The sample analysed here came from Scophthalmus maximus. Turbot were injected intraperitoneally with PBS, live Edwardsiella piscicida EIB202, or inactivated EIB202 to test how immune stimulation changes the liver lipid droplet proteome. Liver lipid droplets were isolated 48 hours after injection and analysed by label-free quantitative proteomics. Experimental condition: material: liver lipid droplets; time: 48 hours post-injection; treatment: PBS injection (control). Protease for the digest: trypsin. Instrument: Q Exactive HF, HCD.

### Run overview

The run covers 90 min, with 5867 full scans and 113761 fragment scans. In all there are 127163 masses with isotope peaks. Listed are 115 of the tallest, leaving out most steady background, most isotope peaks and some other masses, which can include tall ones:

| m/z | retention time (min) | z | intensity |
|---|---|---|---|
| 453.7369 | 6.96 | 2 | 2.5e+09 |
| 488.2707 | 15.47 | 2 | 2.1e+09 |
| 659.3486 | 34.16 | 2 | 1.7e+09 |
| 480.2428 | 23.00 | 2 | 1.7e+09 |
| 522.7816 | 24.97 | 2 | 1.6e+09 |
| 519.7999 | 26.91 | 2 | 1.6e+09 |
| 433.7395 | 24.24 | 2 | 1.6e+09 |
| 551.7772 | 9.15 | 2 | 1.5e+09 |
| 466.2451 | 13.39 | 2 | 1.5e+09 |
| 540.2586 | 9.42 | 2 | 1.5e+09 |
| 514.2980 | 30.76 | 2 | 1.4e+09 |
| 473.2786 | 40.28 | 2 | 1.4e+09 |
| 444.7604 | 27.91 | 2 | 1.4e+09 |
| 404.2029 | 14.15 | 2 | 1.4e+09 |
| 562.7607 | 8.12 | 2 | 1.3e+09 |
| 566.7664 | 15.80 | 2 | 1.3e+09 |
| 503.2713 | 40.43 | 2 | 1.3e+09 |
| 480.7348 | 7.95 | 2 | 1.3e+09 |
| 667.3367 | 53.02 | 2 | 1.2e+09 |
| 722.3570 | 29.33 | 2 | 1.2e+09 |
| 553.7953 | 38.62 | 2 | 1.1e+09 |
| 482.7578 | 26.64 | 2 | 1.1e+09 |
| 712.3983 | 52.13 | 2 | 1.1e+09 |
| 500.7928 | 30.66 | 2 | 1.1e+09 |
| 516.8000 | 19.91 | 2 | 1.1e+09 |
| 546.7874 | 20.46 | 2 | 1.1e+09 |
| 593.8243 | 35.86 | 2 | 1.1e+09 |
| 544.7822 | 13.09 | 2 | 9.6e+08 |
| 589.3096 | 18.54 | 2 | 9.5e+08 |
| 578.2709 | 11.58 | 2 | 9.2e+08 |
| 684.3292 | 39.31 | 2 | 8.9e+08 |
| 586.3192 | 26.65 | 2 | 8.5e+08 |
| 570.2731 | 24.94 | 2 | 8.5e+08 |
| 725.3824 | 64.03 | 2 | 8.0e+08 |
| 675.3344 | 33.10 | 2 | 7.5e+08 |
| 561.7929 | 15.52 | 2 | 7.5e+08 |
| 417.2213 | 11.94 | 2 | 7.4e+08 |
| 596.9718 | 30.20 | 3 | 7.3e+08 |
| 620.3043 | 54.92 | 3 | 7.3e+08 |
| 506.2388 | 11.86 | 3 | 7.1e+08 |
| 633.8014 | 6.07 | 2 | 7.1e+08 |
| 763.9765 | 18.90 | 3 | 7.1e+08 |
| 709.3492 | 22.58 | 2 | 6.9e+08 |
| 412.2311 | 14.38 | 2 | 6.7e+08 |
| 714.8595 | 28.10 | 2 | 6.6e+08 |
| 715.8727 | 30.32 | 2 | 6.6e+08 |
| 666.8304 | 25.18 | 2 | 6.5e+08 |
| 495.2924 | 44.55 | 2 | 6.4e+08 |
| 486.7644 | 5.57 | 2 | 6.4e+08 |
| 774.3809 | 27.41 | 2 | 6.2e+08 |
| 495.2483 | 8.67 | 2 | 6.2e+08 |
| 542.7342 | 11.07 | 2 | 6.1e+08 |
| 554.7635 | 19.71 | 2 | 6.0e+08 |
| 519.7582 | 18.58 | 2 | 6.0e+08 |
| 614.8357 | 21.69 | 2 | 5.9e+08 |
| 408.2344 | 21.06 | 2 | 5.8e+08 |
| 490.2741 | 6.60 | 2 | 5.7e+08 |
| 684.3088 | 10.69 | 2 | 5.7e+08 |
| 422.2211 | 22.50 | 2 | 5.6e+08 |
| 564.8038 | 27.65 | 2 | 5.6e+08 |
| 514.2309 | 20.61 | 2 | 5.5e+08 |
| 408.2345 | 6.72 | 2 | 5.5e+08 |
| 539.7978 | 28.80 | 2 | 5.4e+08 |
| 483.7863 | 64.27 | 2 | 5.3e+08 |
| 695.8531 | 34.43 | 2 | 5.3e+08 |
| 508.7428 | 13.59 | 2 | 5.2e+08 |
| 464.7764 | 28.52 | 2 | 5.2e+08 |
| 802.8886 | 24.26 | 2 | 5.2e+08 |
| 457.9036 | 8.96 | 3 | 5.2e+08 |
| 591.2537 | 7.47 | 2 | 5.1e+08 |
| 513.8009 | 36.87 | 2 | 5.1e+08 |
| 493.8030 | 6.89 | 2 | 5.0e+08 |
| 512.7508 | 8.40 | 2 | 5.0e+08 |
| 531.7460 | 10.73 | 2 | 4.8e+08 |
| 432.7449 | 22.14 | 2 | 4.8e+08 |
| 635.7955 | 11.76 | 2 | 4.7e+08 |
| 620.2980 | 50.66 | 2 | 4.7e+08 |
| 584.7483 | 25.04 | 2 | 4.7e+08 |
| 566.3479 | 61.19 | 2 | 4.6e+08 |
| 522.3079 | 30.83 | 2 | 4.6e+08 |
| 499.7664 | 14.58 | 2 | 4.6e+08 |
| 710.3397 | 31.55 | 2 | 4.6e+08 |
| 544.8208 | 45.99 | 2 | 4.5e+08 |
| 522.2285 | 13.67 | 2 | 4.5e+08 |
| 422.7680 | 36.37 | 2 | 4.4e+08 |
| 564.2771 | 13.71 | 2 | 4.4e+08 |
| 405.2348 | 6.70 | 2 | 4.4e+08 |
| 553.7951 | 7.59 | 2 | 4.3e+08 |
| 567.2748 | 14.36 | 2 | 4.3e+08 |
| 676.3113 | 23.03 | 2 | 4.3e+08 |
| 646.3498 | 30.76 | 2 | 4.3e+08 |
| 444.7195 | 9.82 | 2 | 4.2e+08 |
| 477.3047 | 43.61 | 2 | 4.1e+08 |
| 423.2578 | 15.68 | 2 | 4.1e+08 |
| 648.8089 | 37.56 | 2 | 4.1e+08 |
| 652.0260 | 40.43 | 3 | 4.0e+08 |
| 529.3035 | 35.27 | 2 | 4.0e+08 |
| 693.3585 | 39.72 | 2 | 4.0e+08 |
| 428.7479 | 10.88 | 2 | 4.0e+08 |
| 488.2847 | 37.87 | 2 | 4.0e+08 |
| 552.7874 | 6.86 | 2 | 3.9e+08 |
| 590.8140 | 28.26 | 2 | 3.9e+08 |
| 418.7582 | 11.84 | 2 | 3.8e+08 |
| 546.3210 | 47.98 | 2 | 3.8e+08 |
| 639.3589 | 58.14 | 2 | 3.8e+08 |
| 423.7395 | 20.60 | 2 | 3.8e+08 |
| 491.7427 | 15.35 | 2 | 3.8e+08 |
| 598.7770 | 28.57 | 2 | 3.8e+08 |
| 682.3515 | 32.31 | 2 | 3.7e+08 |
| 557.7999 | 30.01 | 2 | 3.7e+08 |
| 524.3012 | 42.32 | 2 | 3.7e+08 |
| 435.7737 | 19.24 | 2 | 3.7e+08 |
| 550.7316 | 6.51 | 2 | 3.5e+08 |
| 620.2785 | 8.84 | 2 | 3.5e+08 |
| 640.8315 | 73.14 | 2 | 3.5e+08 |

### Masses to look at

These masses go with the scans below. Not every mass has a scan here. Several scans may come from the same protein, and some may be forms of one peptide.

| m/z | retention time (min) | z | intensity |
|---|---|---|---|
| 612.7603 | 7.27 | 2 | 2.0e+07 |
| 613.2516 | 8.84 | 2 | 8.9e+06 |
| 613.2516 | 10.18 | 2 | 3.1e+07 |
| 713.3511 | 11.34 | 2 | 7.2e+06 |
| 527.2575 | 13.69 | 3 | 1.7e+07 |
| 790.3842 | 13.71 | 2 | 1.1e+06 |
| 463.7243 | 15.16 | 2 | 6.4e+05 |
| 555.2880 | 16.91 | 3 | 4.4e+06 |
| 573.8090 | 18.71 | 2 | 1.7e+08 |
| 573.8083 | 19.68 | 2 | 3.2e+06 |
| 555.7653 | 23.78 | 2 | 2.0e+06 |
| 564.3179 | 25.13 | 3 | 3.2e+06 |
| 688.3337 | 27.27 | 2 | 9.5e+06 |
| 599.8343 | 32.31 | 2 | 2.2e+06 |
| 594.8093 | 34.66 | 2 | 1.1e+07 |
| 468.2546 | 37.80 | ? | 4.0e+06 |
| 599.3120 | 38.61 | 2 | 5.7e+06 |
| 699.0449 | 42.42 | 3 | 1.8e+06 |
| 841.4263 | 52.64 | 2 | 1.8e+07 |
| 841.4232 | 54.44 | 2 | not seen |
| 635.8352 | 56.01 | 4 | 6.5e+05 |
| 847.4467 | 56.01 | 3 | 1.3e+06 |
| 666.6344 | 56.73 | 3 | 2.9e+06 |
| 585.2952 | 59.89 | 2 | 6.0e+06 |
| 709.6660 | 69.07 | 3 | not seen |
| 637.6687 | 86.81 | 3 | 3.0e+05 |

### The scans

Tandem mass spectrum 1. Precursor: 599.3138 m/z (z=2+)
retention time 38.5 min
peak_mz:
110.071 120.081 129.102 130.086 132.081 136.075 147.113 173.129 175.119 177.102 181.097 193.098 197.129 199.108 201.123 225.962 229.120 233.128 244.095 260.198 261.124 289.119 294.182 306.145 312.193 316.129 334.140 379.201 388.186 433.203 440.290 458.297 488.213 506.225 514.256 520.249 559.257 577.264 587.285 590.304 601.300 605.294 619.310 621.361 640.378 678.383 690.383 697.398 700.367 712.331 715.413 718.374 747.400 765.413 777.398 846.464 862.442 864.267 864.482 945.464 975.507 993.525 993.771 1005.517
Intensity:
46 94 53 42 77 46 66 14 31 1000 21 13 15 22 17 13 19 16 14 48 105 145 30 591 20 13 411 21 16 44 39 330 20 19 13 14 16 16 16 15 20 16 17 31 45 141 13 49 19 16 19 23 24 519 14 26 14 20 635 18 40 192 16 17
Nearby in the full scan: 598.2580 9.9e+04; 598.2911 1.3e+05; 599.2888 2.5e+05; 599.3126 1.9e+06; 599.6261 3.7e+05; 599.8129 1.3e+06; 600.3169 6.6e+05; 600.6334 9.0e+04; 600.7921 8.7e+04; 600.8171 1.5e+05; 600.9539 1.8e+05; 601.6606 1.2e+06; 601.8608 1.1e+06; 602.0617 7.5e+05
Peptide call: [+57.0215]-FEVSGYPTIK
Reliability: moderate
Fragment ions: Imm-F 120.081, y1-H2O 129.102, y1-NH3 130.086, Imm-Y 136.075, y1 147.113, a1 177.102, int PT-H2O 181.097, int PT 199.108, int EV-CO 201.123, int EV 229.120, int YP-CO 233.128, y2 260.198, int YP 261.124, int PTI-H2O 294.182, a2 306.145, int PTI 312.193, b2-H2O 316.129, b2 334.140, y4-H2O 440.290, y4 458.297, b5 577.264, parent-H2O++ 590.304, y5 621.361, y6 678.383, y7-H2O 747.400, y7 765.413, y8-H2O 846.464, y8 864.482, y9-H2O 975.507, y9 993.525

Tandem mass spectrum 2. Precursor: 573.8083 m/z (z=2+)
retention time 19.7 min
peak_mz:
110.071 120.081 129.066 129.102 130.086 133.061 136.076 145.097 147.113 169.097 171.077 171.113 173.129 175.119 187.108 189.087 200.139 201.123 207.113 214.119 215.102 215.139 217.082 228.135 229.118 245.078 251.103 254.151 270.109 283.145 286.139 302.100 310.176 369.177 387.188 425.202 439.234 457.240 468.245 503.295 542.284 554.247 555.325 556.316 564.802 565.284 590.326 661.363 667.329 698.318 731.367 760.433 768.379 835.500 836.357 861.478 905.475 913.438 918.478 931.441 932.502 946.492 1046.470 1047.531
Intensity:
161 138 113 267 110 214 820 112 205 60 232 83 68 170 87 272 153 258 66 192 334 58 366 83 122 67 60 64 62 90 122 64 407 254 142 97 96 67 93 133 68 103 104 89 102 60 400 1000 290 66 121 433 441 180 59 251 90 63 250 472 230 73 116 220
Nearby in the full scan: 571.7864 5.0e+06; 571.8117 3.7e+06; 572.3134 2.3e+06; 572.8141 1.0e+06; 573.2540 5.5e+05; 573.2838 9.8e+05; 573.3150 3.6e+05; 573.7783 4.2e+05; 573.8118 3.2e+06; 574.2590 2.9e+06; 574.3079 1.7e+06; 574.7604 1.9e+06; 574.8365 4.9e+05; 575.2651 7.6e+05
Peptide call: VDATVASGLASR
Reliability: very high
Fragment ions: y1 175.119, a2 187.108, b2 215.102, b3 286.139, b4-H2O 369.177, b4 387.188, b5-H2O 468.245, y5 503.295, parent-H2O++ 564.802, y6 590.326, y7 661.363, y8 760.433, y9 861.478, y11 1047.531
Apparently also in the isolation window: TDYTLEDYK (2+, m/z 574.26): y1 147.113, b2 217.082, y2 310.176, y3 425.202, y4 554.247, y5 667.329, y6 768.379, y7 931.441, y8 1046.470

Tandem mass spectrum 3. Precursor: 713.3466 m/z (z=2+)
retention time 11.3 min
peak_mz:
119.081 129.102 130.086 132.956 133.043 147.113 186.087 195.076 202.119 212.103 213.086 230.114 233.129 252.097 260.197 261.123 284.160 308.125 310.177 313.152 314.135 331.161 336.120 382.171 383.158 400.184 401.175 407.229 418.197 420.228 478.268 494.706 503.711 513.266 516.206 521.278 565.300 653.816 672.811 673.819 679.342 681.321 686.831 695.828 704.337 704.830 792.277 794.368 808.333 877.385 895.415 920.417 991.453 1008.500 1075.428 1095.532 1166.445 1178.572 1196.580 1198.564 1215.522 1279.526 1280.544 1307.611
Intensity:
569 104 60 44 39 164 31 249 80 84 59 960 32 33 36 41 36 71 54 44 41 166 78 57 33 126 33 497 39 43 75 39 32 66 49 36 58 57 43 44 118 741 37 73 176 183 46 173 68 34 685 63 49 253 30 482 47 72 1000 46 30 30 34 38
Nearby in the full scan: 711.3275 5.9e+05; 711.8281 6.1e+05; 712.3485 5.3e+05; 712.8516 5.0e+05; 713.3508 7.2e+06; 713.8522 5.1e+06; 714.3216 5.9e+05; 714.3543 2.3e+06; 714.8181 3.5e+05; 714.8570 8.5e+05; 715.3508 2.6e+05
Peptide call: TQTSITDNSAPYK
Reliability: very high
Fragment ions: y1-H2O 129.102, y1-NH3 130.086, y1 147.113, a2 202.119, b2-H2O 212.103, b2-NH3 213.086, b2 230.114, int PY-CO 233.129, int PY 261.123, y2 310.177, b3-H2O 313.152, b3-NH3 314.135, b3 331.161, b4-H2O 400.184, y3 407.229, b4 418.197, y4 478.268, b5-H2O 513.266, y5 565.300, y12-H2O++ 653.816, y6 679.342, parent-H2O++ 704.337, parent-NH3++ 704.830, y7 794.368, y8 895.415, y9 1008.500, y10 1095.532, y11-H2O 1178.572, y11 1196.580, y12-NH3 1307.611

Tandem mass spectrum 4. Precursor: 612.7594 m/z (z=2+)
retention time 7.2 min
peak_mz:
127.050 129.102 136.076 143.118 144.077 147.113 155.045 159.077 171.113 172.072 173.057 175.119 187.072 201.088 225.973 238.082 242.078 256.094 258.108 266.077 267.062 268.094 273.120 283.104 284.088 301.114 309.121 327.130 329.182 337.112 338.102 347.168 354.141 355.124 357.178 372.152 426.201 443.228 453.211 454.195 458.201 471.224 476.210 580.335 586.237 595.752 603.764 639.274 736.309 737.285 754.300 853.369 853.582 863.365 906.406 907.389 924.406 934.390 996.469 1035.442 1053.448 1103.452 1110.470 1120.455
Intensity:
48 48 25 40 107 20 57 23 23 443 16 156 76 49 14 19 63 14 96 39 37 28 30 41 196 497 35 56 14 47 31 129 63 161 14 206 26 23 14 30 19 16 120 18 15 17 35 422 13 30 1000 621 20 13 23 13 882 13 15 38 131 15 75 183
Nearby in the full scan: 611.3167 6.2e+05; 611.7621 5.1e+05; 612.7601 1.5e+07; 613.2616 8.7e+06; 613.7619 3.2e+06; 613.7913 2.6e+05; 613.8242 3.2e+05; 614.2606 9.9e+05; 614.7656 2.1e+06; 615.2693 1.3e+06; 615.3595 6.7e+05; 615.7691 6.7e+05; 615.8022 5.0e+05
Peptide call: NGEAVDYEGDR
Reliability: very high
Fragment ions: Imm-Y 136.076, int AV-CO 143.118, a2 144.077, b2-NH3 155.045, int GE-CO 159.077, int AV 171.113, b2 172.072, int GD 173.057, y1 175.119, int GE 187.072, int EA 201.088, int GEA 258.108, a3 273.120, b3-H2O 283.104, b3-NH3 284.088, b3 301.114, y3 347.168, b4-H2O 354.141, b4-NH3 355.124, int GEAV 357.178, b4 372.152, a5 443.228, b5-H2O 453.211, b5-NH3 454.195, y4-H2O 458.201, b5 471.224, y4 476.210, y5 639.274, y6 754.300, y7 853.369, y8 924.406, y9-H2O 1035.442, y9 1053.448, y10 1110.470

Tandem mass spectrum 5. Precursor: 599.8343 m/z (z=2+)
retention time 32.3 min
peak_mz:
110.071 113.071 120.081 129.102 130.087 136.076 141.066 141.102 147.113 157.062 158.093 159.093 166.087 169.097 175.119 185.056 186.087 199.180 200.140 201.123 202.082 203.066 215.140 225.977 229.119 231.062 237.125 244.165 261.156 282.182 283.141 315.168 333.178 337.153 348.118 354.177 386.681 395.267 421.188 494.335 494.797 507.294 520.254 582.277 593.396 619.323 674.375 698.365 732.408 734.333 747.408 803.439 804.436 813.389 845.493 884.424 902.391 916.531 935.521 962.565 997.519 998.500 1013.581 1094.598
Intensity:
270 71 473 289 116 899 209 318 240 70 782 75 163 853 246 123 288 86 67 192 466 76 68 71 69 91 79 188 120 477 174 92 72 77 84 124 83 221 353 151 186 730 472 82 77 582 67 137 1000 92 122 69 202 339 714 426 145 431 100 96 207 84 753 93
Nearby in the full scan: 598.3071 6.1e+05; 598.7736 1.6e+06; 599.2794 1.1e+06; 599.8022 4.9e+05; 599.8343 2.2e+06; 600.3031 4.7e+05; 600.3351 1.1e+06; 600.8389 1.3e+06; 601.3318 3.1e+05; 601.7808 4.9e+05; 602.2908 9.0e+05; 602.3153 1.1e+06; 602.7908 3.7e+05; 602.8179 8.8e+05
Peptide call: NAPAILVVC[+57.0215]NK
Reliability: very high
Fragment ions: y1-H2O 129.102, y1-NH3 130.087, int AP-CO 141.102, y1 147.113, a2 158.093, int AP 169.097, b2 186.087, y2 261.156, int PAI 282.182, b3 283.141, b4-NH3 337.153, b4 354.177, int PAIL 395.267, y3 421.188, int PAILV 494.335, y9++ 507.294, y4 520.254, y5 619.323, y6 732.408, y7 845.493, y8 916.531, y9 1013.581

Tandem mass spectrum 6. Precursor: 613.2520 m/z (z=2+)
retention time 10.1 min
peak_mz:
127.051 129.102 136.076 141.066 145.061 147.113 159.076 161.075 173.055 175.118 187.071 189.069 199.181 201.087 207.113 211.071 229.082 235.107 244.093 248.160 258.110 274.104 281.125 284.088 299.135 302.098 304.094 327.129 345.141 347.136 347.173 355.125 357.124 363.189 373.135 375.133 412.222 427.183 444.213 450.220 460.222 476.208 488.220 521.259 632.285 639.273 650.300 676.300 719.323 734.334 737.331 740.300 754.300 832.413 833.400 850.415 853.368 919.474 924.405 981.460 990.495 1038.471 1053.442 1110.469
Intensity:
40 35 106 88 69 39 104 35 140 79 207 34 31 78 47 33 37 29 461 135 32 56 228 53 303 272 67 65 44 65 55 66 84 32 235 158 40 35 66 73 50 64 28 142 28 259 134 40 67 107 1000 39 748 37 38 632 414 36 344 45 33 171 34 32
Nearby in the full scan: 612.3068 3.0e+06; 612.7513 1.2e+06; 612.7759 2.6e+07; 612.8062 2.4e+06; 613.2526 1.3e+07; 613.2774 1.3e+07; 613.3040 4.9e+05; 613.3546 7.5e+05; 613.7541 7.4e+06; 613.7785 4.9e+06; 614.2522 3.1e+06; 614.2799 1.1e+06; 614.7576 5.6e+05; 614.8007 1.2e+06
Against scan 4, this peptide measures about 0.99 Da heavier. Recurring here: scan 4's y1, y4, y5, y6, y7, y8, y9 and y10. Moved by the same mass: scan 4's b2 to 173.055, b3 to 302.098, b4 to 373.135.
Peptide call: N[+0.9840]GEAVDYEGDR
Reliability: very high
Fragment ions: Imm-Y 136.076, a2 145.061, b2 173.055, y1 175.118, int GEA 258.110, a3 274.104, b3-H2O 284.088, b3 302.098, a4 345.141, b4-H2O 355.125, b4 373.135, y7++ 427.183, y4 476.208, y5 639.273, y6 754.300, y7 853.368, y8 924.405, y9 1053.442, y10 1110.469

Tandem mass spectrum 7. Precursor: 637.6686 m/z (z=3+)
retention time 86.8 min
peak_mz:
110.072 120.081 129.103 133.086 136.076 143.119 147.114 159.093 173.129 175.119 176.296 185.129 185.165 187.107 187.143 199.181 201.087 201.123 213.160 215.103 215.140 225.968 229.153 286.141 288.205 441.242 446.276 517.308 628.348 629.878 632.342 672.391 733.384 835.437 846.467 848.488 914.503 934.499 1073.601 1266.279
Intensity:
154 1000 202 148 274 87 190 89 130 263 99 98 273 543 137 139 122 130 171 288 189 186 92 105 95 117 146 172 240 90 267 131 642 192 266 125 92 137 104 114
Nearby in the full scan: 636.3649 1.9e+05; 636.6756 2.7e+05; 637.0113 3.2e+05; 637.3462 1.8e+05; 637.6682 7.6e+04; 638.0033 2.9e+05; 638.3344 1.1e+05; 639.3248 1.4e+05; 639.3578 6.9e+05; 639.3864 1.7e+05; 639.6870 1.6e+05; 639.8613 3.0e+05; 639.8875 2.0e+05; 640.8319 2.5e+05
Peptide call: DVAEFLYNLLTDAAISR
Reliability: very high
Fragment ions: Imm-F 120.081, Imm-Y 136.076, int IS-CO 173.129, y1 175.119, int AI 185.129, a2 187.107, int LT-CO 187.143, int AE 201.087, int IS 201.123, b2 215.103, int LT 215.140, b3 286.141, y4 446.276, y5 517.308, y6 632.342, y7 733.384, y8 846.467, y10 1073.601

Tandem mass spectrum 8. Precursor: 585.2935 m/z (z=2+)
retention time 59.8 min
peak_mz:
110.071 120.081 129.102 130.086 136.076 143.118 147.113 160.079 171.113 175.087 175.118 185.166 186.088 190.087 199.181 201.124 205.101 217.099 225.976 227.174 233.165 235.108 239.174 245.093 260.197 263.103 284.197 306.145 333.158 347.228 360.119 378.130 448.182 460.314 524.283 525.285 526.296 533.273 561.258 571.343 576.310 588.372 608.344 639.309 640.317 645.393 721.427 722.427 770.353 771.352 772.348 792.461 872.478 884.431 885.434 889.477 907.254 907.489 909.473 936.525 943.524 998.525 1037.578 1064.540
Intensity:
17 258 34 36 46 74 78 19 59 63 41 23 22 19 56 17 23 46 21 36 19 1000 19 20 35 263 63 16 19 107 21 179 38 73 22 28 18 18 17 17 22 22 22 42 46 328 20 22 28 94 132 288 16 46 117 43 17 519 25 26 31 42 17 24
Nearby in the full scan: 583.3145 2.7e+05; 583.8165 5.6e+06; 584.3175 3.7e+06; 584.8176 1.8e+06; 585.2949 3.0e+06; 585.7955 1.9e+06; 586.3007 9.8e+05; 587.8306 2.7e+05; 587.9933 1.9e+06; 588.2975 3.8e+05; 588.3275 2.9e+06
Peptide call: DFDFGQLSLK
Reliability: very high
Fragment ions: Imm-F 120.081, y1-H2O 129.102, y1-NH3 130.086, y1 147.113, int GQ 186.088, int LS 201.124, a2 235.108, b2-H2O 245.093, y2 260.197, b2 263.103, int FGQ 333.158, y3 347.228, b3-H2O 360.119, b3 378.130, int DFGQ 448.182, y4 460.314, y5-NH3 571.343, y5 588.372, y6 645.393, y7 792.461, y8-H2O 889.477, y8 907.489
Apparently also in the isolation window: GLLLMDTTFR (2+, m/z 583.82): b2 171.113, y1 175.118, b3 284.197, y4 524.283, y5 639.309, y6 770.353

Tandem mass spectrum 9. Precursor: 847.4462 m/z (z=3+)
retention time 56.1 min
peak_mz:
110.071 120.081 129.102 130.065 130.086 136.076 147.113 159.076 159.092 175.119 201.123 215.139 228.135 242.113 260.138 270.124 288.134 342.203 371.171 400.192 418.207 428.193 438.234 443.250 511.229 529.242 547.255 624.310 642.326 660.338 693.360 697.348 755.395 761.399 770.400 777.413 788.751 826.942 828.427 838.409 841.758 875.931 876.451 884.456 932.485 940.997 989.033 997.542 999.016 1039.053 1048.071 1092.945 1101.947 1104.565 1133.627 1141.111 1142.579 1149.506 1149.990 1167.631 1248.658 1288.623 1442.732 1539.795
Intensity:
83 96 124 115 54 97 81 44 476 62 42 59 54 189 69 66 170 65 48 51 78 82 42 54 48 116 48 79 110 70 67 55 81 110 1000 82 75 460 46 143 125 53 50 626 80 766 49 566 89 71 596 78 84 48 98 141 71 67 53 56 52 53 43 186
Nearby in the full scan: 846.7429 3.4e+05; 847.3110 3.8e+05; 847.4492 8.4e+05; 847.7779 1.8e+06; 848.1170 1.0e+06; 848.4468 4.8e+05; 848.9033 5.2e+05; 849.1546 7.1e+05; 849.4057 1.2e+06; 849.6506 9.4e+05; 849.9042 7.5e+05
Peptide call: ASTWTLIDLPGHDSLRPQYLEK
Reliability: very high
Fragment ions: Imm-H 110.071, y1-H2O 129.102, y1-NH3 130.086, Imm-Y 136.076, y1 147.113, b2 159.076, Imm-W 159.092, int SL 201.123, int TL 215.139, b3-H2O 242.113, int TW-CO 260.138, int TW-H2O 270.124, int TW 288.134, int LID 342.203, b4-H2O 428.193, int TLID 443.250, b5-H2O 529.242, b5 547.255, b6-H2O 642.326, b6 660.338, y11++ 693.360, y13-H2O++ 761.399, y13++ 770.400, y6 777.413, y14++ 826.942, parent-NH3+++ 841.758, y15-NH3++ 875.931, y15++ 884.456, y16-NH3++ 932.485, y16++ 940.997, y17-NH3++ 989.033, y17++ 997.542, y18-H2O++ 1039.053, y18++ 1048.071, y9 1133.627, y19++ 1141.111, y10 1248.658, y12 1442.732, y13 1539.795

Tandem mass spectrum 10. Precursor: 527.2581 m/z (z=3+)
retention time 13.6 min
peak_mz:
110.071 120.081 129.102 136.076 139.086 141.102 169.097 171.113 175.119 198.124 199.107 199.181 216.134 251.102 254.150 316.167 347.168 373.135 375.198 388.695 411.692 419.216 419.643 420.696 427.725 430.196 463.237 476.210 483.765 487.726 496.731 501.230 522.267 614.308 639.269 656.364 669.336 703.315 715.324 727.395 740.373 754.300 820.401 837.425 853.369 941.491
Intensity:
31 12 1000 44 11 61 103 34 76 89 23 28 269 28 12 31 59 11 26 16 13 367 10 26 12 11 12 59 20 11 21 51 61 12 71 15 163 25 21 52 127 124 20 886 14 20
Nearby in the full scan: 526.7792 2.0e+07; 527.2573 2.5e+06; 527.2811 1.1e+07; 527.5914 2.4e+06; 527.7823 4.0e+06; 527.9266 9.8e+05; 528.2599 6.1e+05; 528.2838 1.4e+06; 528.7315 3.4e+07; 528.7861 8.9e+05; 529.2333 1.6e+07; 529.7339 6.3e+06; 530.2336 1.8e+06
Against scan 6, the neutral mass is about 354.26 Da heavier. Shared peaks include scan 6's y1, y4, y5, y6 and y7. Moved by the same mass: scan 6's b3 to 656.364 (b6 here), b4 to 727.395 (b7 here).
Peptide call: ILKN[+0.9840]GEAVDYEGDR
Reliability: moderate
Fragment ions: Imm-Y 136.076, y1 175.119, a2 199.181, y3 347.168, y4 476.210, y5 639.269, b6 656.364, b7 727.395, y6 754.300, y7 853.369, b9 941.491

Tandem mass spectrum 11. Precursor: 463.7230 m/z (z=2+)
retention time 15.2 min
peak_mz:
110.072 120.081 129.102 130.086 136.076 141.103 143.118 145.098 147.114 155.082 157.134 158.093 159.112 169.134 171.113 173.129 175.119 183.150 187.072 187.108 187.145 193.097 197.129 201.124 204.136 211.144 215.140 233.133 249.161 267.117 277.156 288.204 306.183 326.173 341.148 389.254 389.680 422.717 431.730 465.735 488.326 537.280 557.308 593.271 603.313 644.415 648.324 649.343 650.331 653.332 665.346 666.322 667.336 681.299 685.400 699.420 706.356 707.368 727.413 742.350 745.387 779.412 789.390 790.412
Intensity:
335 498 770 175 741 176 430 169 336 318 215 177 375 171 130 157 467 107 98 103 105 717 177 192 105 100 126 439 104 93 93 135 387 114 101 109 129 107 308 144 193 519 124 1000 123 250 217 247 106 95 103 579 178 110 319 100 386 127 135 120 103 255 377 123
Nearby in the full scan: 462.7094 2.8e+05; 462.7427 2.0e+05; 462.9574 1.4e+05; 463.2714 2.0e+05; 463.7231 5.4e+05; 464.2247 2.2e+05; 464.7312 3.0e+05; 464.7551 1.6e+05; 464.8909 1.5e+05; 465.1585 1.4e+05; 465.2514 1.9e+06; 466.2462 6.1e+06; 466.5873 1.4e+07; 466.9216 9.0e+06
Peptide call: M[+15.9949]LEGFGTR
Reliability: very high
Fragment ions: Imm-F 120.081, y1-NH3 158.093, y1 175.119, b2-CH4SO 197.129, a2 233.133, b3-CH4SO 326.173, y5 537.280, y6 666.322, y7 779.412

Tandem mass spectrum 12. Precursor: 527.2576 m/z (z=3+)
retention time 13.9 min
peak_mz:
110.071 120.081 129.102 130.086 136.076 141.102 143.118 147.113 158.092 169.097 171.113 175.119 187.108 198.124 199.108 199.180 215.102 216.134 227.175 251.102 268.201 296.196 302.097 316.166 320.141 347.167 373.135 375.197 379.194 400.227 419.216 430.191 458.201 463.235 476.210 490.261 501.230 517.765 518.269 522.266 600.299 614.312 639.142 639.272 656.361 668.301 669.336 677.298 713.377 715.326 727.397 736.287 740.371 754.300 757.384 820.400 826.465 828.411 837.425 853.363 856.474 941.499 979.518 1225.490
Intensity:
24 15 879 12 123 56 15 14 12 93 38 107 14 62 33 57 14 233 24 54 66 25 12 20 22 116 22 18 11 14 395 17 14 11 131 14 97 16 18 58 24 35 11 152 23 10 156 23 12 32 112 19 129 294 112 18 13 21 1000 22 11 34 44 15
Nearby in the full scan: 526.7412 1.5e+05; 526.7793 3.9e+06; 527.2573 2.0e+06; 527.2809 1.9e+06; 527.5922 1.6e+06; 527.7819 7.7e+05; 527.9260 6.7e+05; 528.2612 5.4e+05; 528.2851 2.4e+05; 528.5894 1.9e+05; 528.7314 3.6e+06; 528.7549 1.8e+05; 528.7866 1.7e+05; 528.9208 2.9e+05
Relative to scan 6, this peptide measures about 354.26 Da heavier. Recurring here: scan 6's y1, y4, y5, y6 and y7. Moved by the same mass: scan 6's b3 to 656.361 (b6 here), b4 to 727.397 (b7 here).
Peptide call: ILKN[+0.9840]GEAVDYEGDR
Reliability: high
Fragment ions: Imm-Y 136.076, y1-NH3 158.092, y1 175.119, a2 199.180, b2 227.175, int N[+0.9840]GE 302.097, y5++ 320.141, y3 347.167, int N[+0.9840]GEA 373.135, int KN[+0.9840]GE 430.191, y4-H2O 458.201, y4 476.210, y5 639.272, b6 656.361, y12++ 677.298, b7 727.397, y6-H2O 736.287, y6 754.300, b8 826.465, y7 853.363, b9 941.499, y11 1225.490

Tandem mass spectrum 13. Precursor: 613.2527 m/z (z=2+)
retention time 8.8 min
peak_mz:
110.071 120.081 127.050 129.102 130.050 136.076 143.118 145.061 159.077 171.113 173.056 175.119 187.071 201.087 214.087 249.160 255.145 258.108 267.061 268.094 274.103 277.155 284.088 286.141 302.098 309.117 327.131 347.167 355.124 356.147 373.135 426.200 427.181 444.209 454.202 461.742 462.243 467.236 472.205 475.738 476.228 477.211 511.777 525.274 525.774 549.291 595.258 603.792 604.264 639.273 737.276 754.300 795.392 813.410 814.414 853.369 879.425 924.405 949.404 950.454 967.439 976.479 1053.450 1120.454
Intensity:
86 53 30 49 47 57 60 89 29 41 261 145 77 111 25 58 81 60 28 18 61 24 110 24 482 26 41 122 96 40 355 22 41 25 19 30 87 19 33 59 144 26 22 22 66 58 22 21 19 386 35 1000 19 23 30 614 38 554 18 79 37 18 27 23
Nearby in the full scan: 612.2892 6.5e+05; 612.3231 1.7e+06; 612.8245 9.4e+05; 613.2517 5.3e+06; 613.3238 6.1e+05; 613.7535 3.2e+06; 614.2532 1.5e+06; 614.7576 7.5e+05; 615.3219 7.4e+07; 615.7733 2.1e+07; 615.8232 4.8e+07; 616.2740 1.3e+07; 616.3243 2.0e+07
The same precursor as scan 6. Shared peaks include that scan's b3, b4, y1, y5, y6, y7, y8 and y9.
Peptide call: N[+0.9840]GEAVDYEGDR
Reliability: very high
Fragment ions: Imm-Y 136.076, int AV-CO 143.118, a2 145.061, int GE-CO 159.077, int AV 171.113, b2 173.056, y1 175.119, int GE 187.071, int EA 201.087, int GEA 258.108, a3 274.103, b3-H2O 284.088, int AVD 286.141, b3 302.098, y3 347.167, b4-H2O 355.124, b4 373.135, a5 444.209, b5 472.205, y5 639.273, y6-NH3 737.276, y6 754.300, y7 853.369, y8 924.405, y9 1053.450

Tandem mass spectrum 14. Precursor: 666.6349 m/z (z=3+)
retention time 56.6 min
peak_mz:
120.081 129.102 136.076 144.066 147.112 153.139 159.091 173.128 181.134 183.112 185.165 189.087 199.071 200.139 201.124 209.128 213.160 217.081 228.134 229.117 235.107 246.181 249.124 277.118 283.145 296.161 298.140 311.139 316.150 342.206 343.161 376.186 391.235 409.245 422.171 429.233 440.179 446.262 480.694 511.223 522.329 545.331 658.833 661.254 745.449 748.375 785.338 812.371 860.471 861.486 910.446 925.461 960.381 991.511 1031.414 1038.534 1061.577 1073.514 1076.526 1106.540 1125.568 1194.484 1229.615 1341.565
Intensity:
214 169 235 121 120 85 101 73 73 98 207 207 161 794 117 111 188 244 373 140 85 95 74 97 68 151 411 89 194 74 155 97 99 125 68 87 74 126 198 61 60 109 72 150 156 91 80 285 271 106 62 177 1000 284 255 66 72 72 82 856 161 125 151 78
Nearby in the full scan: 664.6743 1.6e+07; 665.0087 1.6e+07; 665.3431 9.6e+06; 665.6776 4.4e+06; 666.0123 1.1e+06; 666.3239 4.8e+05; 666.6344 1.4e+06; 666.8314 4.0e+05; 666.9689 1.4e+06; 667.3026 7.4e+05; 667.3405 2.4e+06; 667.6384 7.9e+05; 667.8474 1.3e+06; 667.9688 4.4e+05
Peptide call: DTVLVEFYAPW[+15.9949]C[+57.0215]GHC[+57.0215]K
Reliability: low
Also possible: DTVLVEFYAP[+15.9949]WC[+57.0215]GHC[+57.0215]K (very low)
Fragment ions for the leading candidate: Imm-F 120.081, y1-H2O 129.102, Imm-Y 136.076, y1 147.112, Imm-W 159.091, a2 189.087, b2-H2O 199.071, b2 217.081, b3-H2O 298.140, b3 316.150, int VEF 376.186, int EFY-H2O 422.171, b4 429.233, int EFY 440.179, y7++ 480.694, y5 661.254, y12++ 785.338, y7 960.381, y8 1031.414, y9 1194.484, y10 1341.565

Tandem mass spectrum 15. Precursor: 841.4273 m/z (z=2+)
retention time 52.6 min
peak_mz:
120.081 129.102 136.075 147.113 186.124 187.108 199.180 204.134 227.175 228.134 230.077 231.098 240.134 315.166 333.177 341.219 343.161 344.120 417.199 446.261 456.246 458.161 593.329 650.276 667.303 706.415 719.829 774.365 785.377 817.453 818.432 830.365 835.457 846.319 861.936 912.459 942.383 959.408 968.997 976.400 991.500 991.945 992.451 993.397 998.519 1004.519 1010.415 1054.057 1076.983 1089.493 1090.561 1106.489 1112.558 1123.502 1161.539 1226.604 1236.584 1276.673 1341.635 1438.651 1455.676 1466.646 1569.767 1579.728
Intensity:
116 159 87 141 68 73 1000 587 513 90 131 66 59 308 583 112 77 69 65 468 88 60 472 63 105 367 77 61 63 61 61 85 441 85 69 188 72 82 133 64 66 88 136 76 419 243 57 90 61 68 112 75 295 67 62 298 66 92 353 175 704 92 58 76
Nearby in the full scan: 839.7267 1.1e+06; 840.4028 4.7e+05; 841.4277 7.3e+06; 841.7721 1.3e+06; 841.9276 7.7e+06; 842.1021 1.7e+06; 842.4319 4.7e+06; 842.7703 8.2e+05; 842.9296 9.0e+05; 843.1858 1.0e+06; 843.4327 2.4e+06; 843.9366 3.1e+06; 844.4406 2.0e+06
Peptide call: ILNDNNYELFIEGK
Reliability: very high
Fragment ions: Imm-F 120.081, y1-H2O 129.102, Imm-Y 136.075, y1 147.113, y2-H2O 186.124, y2-NH3 187.108, a2 199.180, y2 204.134, b2 227.175, int LN 228.134, int ND 230.077, y3-H2O 315.166, y3 333.177, b3 341.219, int LND 343.161, int NDN 344.120, y4 446.261, b4 456.246, int NDNN 458.161, y5 593.329, b6-NH3 667.303, y6 706.415, y12-NH3++ 719.829, y7-H2O 817.453, y7-NH3 818.432, b7-NH3 830.365, y7 835.457, b8-NH3 959.408, y8 998.519, y9 1112.558, y10 1226.604, b10 1236.584, y11 1341.635, y12-NH3 1438.651, y12 1455.676

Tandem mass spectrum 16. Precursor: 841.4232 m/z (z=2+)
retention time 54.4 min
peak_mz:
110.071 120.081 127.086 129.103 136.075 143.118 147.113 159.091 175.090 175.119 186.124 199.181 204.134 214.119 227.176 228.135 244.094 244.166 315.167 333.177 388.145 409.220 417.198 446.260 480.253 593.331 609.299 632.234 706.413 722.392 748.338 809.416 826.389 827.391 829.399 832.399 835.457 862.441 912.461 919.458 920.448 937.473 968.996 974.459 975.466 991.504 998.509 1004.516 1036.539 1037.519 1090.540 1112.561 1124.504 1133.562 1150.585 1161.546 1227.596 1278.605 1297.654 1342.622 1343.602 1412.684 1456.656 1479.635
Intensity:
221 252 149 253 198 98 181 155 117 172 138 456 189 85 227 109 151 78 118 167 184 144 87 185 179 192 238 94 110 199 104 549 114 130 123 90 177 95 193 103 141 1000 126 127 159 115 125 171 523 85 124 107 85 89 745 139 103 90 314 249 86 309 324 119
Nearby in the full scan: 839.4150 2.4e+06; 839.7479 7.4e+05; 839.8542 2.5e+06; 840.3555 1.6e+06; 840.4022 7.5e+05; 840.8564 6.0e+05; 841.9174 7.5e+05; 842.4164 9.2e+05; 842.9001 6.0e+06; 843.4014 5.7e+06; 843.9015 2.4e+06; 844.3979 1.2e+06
Same precursor as scan 15, but 2 min later. Shared peaks include scan 15's y2, y3, y4, y5, y6, y7, y8 and y9.
Peptide call: ILNDNNYELFIEGK
Reliability: very high
Fragment ions: Imm-F 120.081, y1-H2O 129.103, Imm-Y 136.075, y1 147.113, y2-H2O 186.124, a2 199.181, y2 204.134, b2 227.176, y3-H2O 315.167, y3 333.177, y4 446.260, y5 593.331, y6 706.413, y7 835.457, y8 998.509, y9 1112.561

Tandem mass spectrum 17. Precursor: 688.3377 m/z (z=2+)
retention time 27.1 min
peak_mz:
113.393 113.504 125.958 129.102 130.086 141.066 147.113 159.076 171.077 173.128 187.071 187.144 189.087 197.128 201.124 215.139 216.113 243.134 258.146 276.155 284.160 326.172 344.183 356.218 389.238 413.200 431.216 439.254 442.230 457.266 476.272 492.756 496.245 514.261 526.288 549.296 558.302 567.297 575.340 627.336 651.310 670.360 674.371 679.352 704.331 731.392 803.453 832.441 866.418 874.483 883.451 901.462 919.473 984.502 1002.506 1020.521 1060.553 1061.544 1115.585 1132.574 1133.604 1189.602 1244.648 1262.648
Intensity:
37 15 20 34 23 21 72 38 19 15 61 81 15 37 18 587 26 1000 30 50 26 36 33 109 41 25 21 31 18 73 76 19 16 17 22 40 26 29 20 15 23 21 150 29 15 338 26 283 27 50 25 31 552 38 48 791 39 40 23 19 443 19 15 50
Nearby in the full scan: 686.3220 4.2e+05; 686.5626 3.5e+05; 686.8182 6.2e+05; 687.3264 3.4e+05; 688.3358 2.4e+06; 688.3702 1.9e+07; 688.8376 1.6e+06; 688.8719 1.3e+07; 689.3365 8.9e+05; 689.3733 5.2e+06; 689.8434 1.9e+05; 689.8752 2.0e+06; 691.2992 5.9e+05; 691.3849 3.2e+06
Peptide call: GEEGEADIVSLEK
Reliability: high
Fragment ions: y1-H2O 129.102, y1-NH3 130.086, y1 147.113, a2 159.076, b2 187.071, y2-H2O 258.146, y2 276.155, y3 389.238, y4 476.272, y5 575.340, y12-NH3++ 651.310, y7 803.453, y8 874.483, y10 1060.553, y11 1189.602

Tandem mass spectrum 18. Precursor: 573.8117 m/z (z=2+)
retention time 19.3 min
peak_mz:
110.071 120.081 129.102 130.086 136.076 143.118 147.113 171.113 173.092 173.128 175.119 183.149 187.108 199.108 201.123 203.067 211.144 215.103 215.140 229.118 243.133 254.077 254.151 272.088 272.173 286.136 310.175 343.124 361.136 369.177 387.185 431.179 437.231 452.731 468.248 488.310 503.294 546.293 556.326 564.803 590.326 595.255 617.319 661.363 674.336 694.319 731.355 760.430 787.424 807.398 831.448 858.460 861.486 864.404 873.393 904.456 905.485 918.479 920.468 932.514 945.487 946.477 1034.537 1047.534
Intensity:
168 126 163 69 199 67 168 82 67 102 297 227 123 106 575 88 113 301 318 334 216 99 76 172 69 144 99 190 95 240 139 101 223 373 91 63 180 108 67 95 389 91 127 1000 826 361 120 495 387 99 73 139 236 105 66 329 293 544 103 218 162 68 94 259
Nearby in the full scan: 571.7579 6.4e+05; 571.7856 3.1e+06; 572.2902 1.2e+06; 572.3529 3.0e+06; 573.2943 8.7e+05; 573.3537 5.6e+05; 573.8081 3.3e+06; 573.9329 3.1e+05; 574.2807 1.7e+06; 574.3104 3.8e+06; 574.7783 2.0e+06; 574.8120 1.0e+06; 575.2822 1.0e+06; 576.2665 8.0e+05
The same precursor as scan 2 and at about the same time. The peaks in common include scan 2's b4, y1, y5, y6, y7, y8, y9 and y11.
Peptide call: VDATVASGLASR
Reliability: very high
Fragment ions: y1 175.119, a2 187.108, b2 215.103, b3 286.136, b4-H2O 369.177, b4 387.185, b5-H2O 468.248, y5 503.294, parent-H2O++ 564.803, y6 590.326, y7 661.363, y8 760.430, y9 861.486, y10 932.514, y11 1047.534
Apparently also in the isolation window: DSSALGQQWR (2+, m/z 574.28): b2 203.067, b4 361.136, y4 617.319, y5 674.336, y6 787.424, y7 858.460, y8 945.487

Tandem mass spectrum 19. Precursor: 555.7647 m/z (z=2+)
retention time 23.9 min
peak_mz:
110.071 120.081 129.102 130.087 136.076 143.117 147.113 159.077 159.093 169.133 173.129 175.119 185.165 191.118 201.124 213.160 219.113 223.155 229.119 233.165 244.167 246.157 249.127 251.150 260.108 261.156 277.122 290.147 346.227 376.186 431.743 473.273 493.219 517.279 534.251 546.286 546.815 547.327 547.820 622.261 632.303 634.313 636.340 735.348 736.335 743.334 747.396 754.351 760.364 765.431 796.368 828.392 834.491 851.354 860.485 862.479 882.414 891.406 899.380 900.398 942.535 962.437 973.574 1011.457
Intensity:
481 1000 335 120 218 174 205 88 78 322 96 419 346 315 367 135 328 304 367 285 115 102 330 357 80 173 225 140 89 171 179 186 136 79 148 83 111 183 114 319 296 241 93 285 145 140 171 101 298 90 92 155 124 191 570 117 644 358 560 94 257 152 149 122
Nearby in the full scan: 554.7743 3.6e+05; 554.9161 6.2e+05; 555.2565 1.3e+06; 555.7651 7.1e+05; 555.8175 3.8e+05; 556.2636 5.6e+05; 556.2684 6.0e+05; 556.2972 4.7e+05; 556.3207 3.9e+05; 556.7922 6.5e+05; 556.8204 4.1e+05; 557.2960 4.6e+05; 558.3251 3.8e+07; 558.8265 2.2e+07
Peptide call: VEFLEC[+57.0215]SAR
Reliability: very high
Fragment ions: Imm-F 120.081, y1 175.119, a2 201.124, b2 229.119, y2 246.157, b3 376.186, y4 493.219, y5 622.261, y6 735.348, y7 882.414, y8 1011.457

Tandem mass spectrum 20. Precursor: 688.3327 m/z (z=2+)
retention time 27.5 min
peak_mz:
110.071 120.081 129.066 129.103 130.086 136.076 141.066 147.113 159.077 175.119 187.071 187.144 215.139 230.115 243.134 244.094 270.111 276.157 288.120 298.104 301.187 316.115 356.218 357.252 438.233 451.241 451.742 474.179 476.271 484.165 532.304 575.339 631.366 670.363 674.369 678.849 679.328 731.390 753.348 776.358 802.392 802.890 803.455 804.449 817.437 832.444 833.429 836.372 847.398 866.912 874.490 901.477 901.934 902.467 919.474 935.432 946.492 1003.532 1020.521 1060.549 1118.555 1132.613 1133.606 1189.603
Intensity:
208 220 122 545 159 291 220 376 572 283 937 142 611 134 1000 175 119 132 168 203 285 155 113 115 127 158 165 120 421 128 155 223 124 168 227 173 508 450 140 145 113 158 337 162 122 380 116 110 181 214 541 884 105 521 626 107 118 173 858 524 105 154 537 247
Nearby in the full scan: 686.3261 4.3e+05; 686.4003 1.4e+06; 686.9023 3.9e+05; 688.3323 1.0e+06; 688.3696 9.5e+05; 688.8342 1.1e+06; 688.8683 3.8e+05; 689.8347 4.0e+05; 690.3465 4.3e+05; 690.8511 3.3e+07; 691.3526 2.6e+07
The same precursor as scan 17 and at about the same time. Recurring here: scan 17's y1, y2, y4, y5, y7, y8, y10 and y11.
Peptide call: GEEGEADIVSLEK
Reliability: very high
Fragment ions: y1-H2O 129.103, y1-NH3 130.086, y1 147.113, a2 159.077, b2 187.071, y2 276.157, a3 288.120, b3-H2O 298.104, b3 316.115, y4 476.271, b5-H2O 484.165, y5 575.339, parent-H2O++ 679.328, y7 803.455, y8 874.490, y9 1003.532, y10 1060.549, y11 1189.603

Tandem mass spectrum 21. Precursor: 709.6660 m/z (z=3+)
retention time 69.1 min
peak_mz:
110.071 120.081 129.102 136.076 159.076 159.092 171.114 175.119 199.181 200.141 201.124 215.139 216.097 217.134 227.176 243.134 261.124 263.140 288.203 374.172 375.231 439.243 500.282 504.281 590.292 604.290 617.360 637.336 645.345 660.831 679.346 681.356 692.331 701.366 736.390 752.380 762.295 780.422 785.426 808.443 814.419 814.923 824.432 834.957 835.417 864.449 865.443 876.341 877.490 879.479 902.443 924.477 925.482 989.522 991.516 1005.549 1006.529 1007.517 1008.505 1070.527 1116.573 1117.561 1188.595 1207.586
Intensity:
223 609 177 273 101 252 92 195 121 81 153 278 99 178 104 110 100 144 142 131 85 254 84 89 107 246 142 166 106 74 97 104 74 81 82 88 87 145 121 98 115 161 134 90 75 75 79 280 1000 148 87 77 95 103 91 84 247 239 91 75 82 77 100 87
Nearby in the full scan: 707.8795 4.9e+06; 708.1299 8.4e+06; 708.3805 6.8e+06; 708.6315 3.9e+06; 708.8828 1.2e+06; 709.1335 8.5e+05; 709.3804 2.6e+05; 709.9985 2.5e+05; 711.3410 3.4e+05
Peptide call: ADVEM[+15.9949]AENPFEPYIESLR at M+1
Reliability: very high
Fragment ions: Imm-F 120.081, Imm-Y 136.076, a2 159.076, y1 175.119, y2 288.203, int PFE 374.172, y3 375.231, y7++ 439.243, y4 504.281, y5 617.360, b7 762.295, y6 780.422, b8 876.341, y7 877.490, y8 1006.529

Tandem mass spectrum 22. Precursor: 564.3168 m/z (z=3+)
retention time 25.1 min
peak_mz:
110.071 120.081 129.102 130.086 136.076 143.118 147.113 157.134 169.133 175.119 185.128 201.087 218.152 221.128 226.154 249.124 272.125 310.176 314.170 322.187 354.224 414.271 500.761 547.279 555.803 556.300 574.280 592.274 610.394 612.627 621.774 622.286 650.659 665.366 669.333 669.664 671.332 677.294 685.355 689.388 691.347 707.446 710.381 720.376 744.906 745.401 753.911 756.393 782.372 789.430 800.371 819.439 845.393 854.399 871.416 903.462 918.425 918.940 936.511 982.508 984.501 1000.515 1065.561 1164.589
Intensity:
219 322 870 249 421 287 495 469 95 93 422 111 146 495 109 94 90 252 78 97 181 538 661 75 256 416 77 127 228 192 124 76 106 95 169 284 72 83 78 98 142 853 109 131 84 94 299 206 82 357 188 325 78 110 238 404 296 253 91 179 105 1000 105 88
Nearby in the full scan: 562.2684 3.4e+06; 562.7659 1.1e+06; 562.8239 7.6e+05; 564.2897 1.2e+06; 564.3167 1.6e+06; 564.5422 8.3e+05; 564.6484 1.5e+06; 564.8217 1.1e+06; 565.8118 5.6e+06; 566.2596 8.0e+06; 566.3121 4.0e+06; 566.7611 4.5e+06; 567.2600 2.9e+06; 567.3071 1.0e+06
Peptide call: IAEALKENDPPVPVAK
Reliability: very high
Fragment ions: y1-H2O 129.102, y1-NH3 130.086, y1 147.113, a2 157.134, b2 185.128, y2 218.152, int AEA 272.125, b3 314.170, y7++ 354.224, y4 414.271, y6 610.394, y13++ 689.388, y7 707.446, y14-H2O++ 744.906, y14-NH3++ 745.401, y14++ 753.911, y15++ 789.430, y9 936.511, b9 984.501, y10 1065.561
Apparently also in the isolation window: KPFAEFVYK (2+, m/z 564.81): b2 226.154, y2 310.176, y5 685.355, b6 720.376, y6 756.393, b7 819.439, y7 903.462, b8 982.508, y8 1000.515

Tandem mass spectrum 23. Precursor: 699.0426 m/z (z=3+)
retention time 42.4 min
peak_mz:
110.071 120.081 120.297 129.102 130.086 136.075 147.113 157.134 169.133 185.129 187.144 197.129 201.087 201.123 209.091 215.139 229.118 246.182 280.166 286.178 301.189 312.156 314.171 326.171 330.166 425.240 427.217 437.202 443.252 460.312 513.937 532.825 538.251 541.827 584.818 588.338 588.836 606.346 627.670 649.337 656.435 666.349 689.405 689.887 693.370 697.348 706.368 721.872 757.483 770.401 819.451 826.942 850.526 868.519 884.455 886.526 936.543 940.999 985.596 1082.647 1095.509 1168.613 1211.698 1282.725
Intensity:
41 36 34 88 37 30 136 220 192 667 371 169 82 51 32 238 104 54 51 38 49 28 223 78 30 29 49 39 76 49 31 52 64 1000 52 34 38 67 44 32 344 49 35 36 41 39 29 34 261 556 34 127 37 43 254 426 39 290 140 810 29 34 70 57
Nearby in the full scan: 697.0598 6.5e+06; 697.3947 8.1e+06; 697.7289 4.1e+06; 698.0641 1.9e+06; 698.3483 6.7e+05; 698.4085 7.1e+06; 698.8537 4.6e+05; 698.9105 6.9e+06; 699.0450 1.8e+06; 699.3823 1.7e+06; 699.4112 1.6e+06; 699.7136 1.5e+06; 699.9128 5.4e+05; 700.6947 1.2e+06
Relative to scan 9, the neutral mass is about 445.21 Da lighter. Shared peaks include that scan's y1, y13++, y14++, y15++ and y16++.
Peptide call: TLIDLPGHDSLRPQYLEK
Reliability: high
Fragment ions: Imm-H 110.071, y1-H2O 129.102, y1-NH3 130.086, Imm-Y 136.075, y1 147.113, a2 187.144, b2-H2O 197.129, b2 215.139, int DLP 326.171, b4-H2O 425.240, b4 443.252, y16+++ 627.670, y12++ 721.872, y13++ 770.401, y14++ 826.942, y15++ 884.455, y16++ 940.999

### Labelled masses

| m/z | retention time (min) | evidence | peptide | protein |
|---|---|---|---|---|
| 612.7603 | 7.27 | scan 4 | NGEAVDYEGDR | pdia4 |
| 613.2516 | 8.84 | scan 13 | N[+0.9840]GEAVDYEGDR | pdia4 |
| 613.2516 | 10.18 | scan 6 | N[+0.9840]GEAVDYEGDR | pdia4 |
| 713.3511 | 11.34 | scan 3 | TQTSITDNSAPYK | srprb |
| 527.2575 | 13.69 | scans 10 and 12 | ILKN[+0.9840]GEAVDYEGDR | pdia4 |
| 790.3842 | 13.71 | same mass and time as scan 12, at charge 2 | ILKN[+0.9840]GEAVDYEGDR | pdia4 |
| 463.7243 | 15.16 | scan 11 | M[+15.9949]LEGFGTR | urod |
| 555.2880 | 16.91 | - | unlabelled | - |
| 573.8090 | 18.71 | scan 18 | VDATVASGLASR | pdia4 |
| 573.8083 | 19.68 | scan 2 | VDATVASGLASR | pdia4 |
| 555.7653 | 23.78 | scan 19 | VEFLEC[+57.0215]SAR | srprb |
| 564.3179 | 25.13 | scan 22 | IAEALKENDPPVPVAK | pdia4 |
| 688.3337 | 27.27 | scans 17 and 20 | GEEGEADIVSLEK | srprb |
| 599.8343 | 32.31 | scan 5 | NAPAILVVC[+57.0215]NK | srprb |
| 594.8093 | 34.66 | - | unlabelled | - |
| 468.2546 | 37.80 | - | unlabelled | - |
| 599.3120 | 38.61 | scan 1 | [+57.0215]-FEVSGYPTIK (uncertain) | pdia4, if the peptide is right |
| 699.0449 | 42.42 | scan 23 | TLIDLPGHDSLRPQYLEK | srprb |
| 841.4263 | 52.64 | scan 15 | ILNDNNYELFIEGK | pdia4 |
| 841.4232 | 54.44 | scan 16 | ILNDNNYELFIEGK | pdia4 |
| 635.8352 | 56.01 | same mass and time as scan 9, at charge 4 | ASTWTLIDLPGHDSLRPQYLEK | srprb |
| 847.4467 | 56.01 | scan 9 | ASTWTLIDLPGHDSLRPQYLEK | srprb |
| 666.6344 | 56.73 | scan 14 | DTVLVEFYAPW[+15.9949]C[+57.0215]GHC[+57.0215]K (only a guess) | pdia4, if the peptide is right |
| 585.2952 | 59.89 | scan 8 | DFDFGQLSLK | srprb |
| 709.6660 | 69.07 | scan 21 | ADVEM[+15.9949]AENPFEPYIESLR at M+1 | srprb |
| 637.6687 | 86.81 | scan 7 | DVAEFLYNLLTDAAISR | srprb |

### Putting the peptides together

- Scans 2, 4, 6, 12, 13, 15, 16, 18 and 22: 5 peptides of Protein disulfide-isomerase (pdia4, A0A8D3BK19). These scans cover residues 121-134, 159-186 and 197-210 of its 700 residues. Scans 1, 10 and 14 may belong here too.
- Scans 3, 5, 7, 8, 9, 17, 19, 20, 21 and 23: 9 peptides of Signal recognition particle receptor subunit beta (srprb, A0A8D3CQL6). These scans cover residues 39-56, 122-134, 140-161, 184-211, 261-279 and 283-295 of its 300 residues.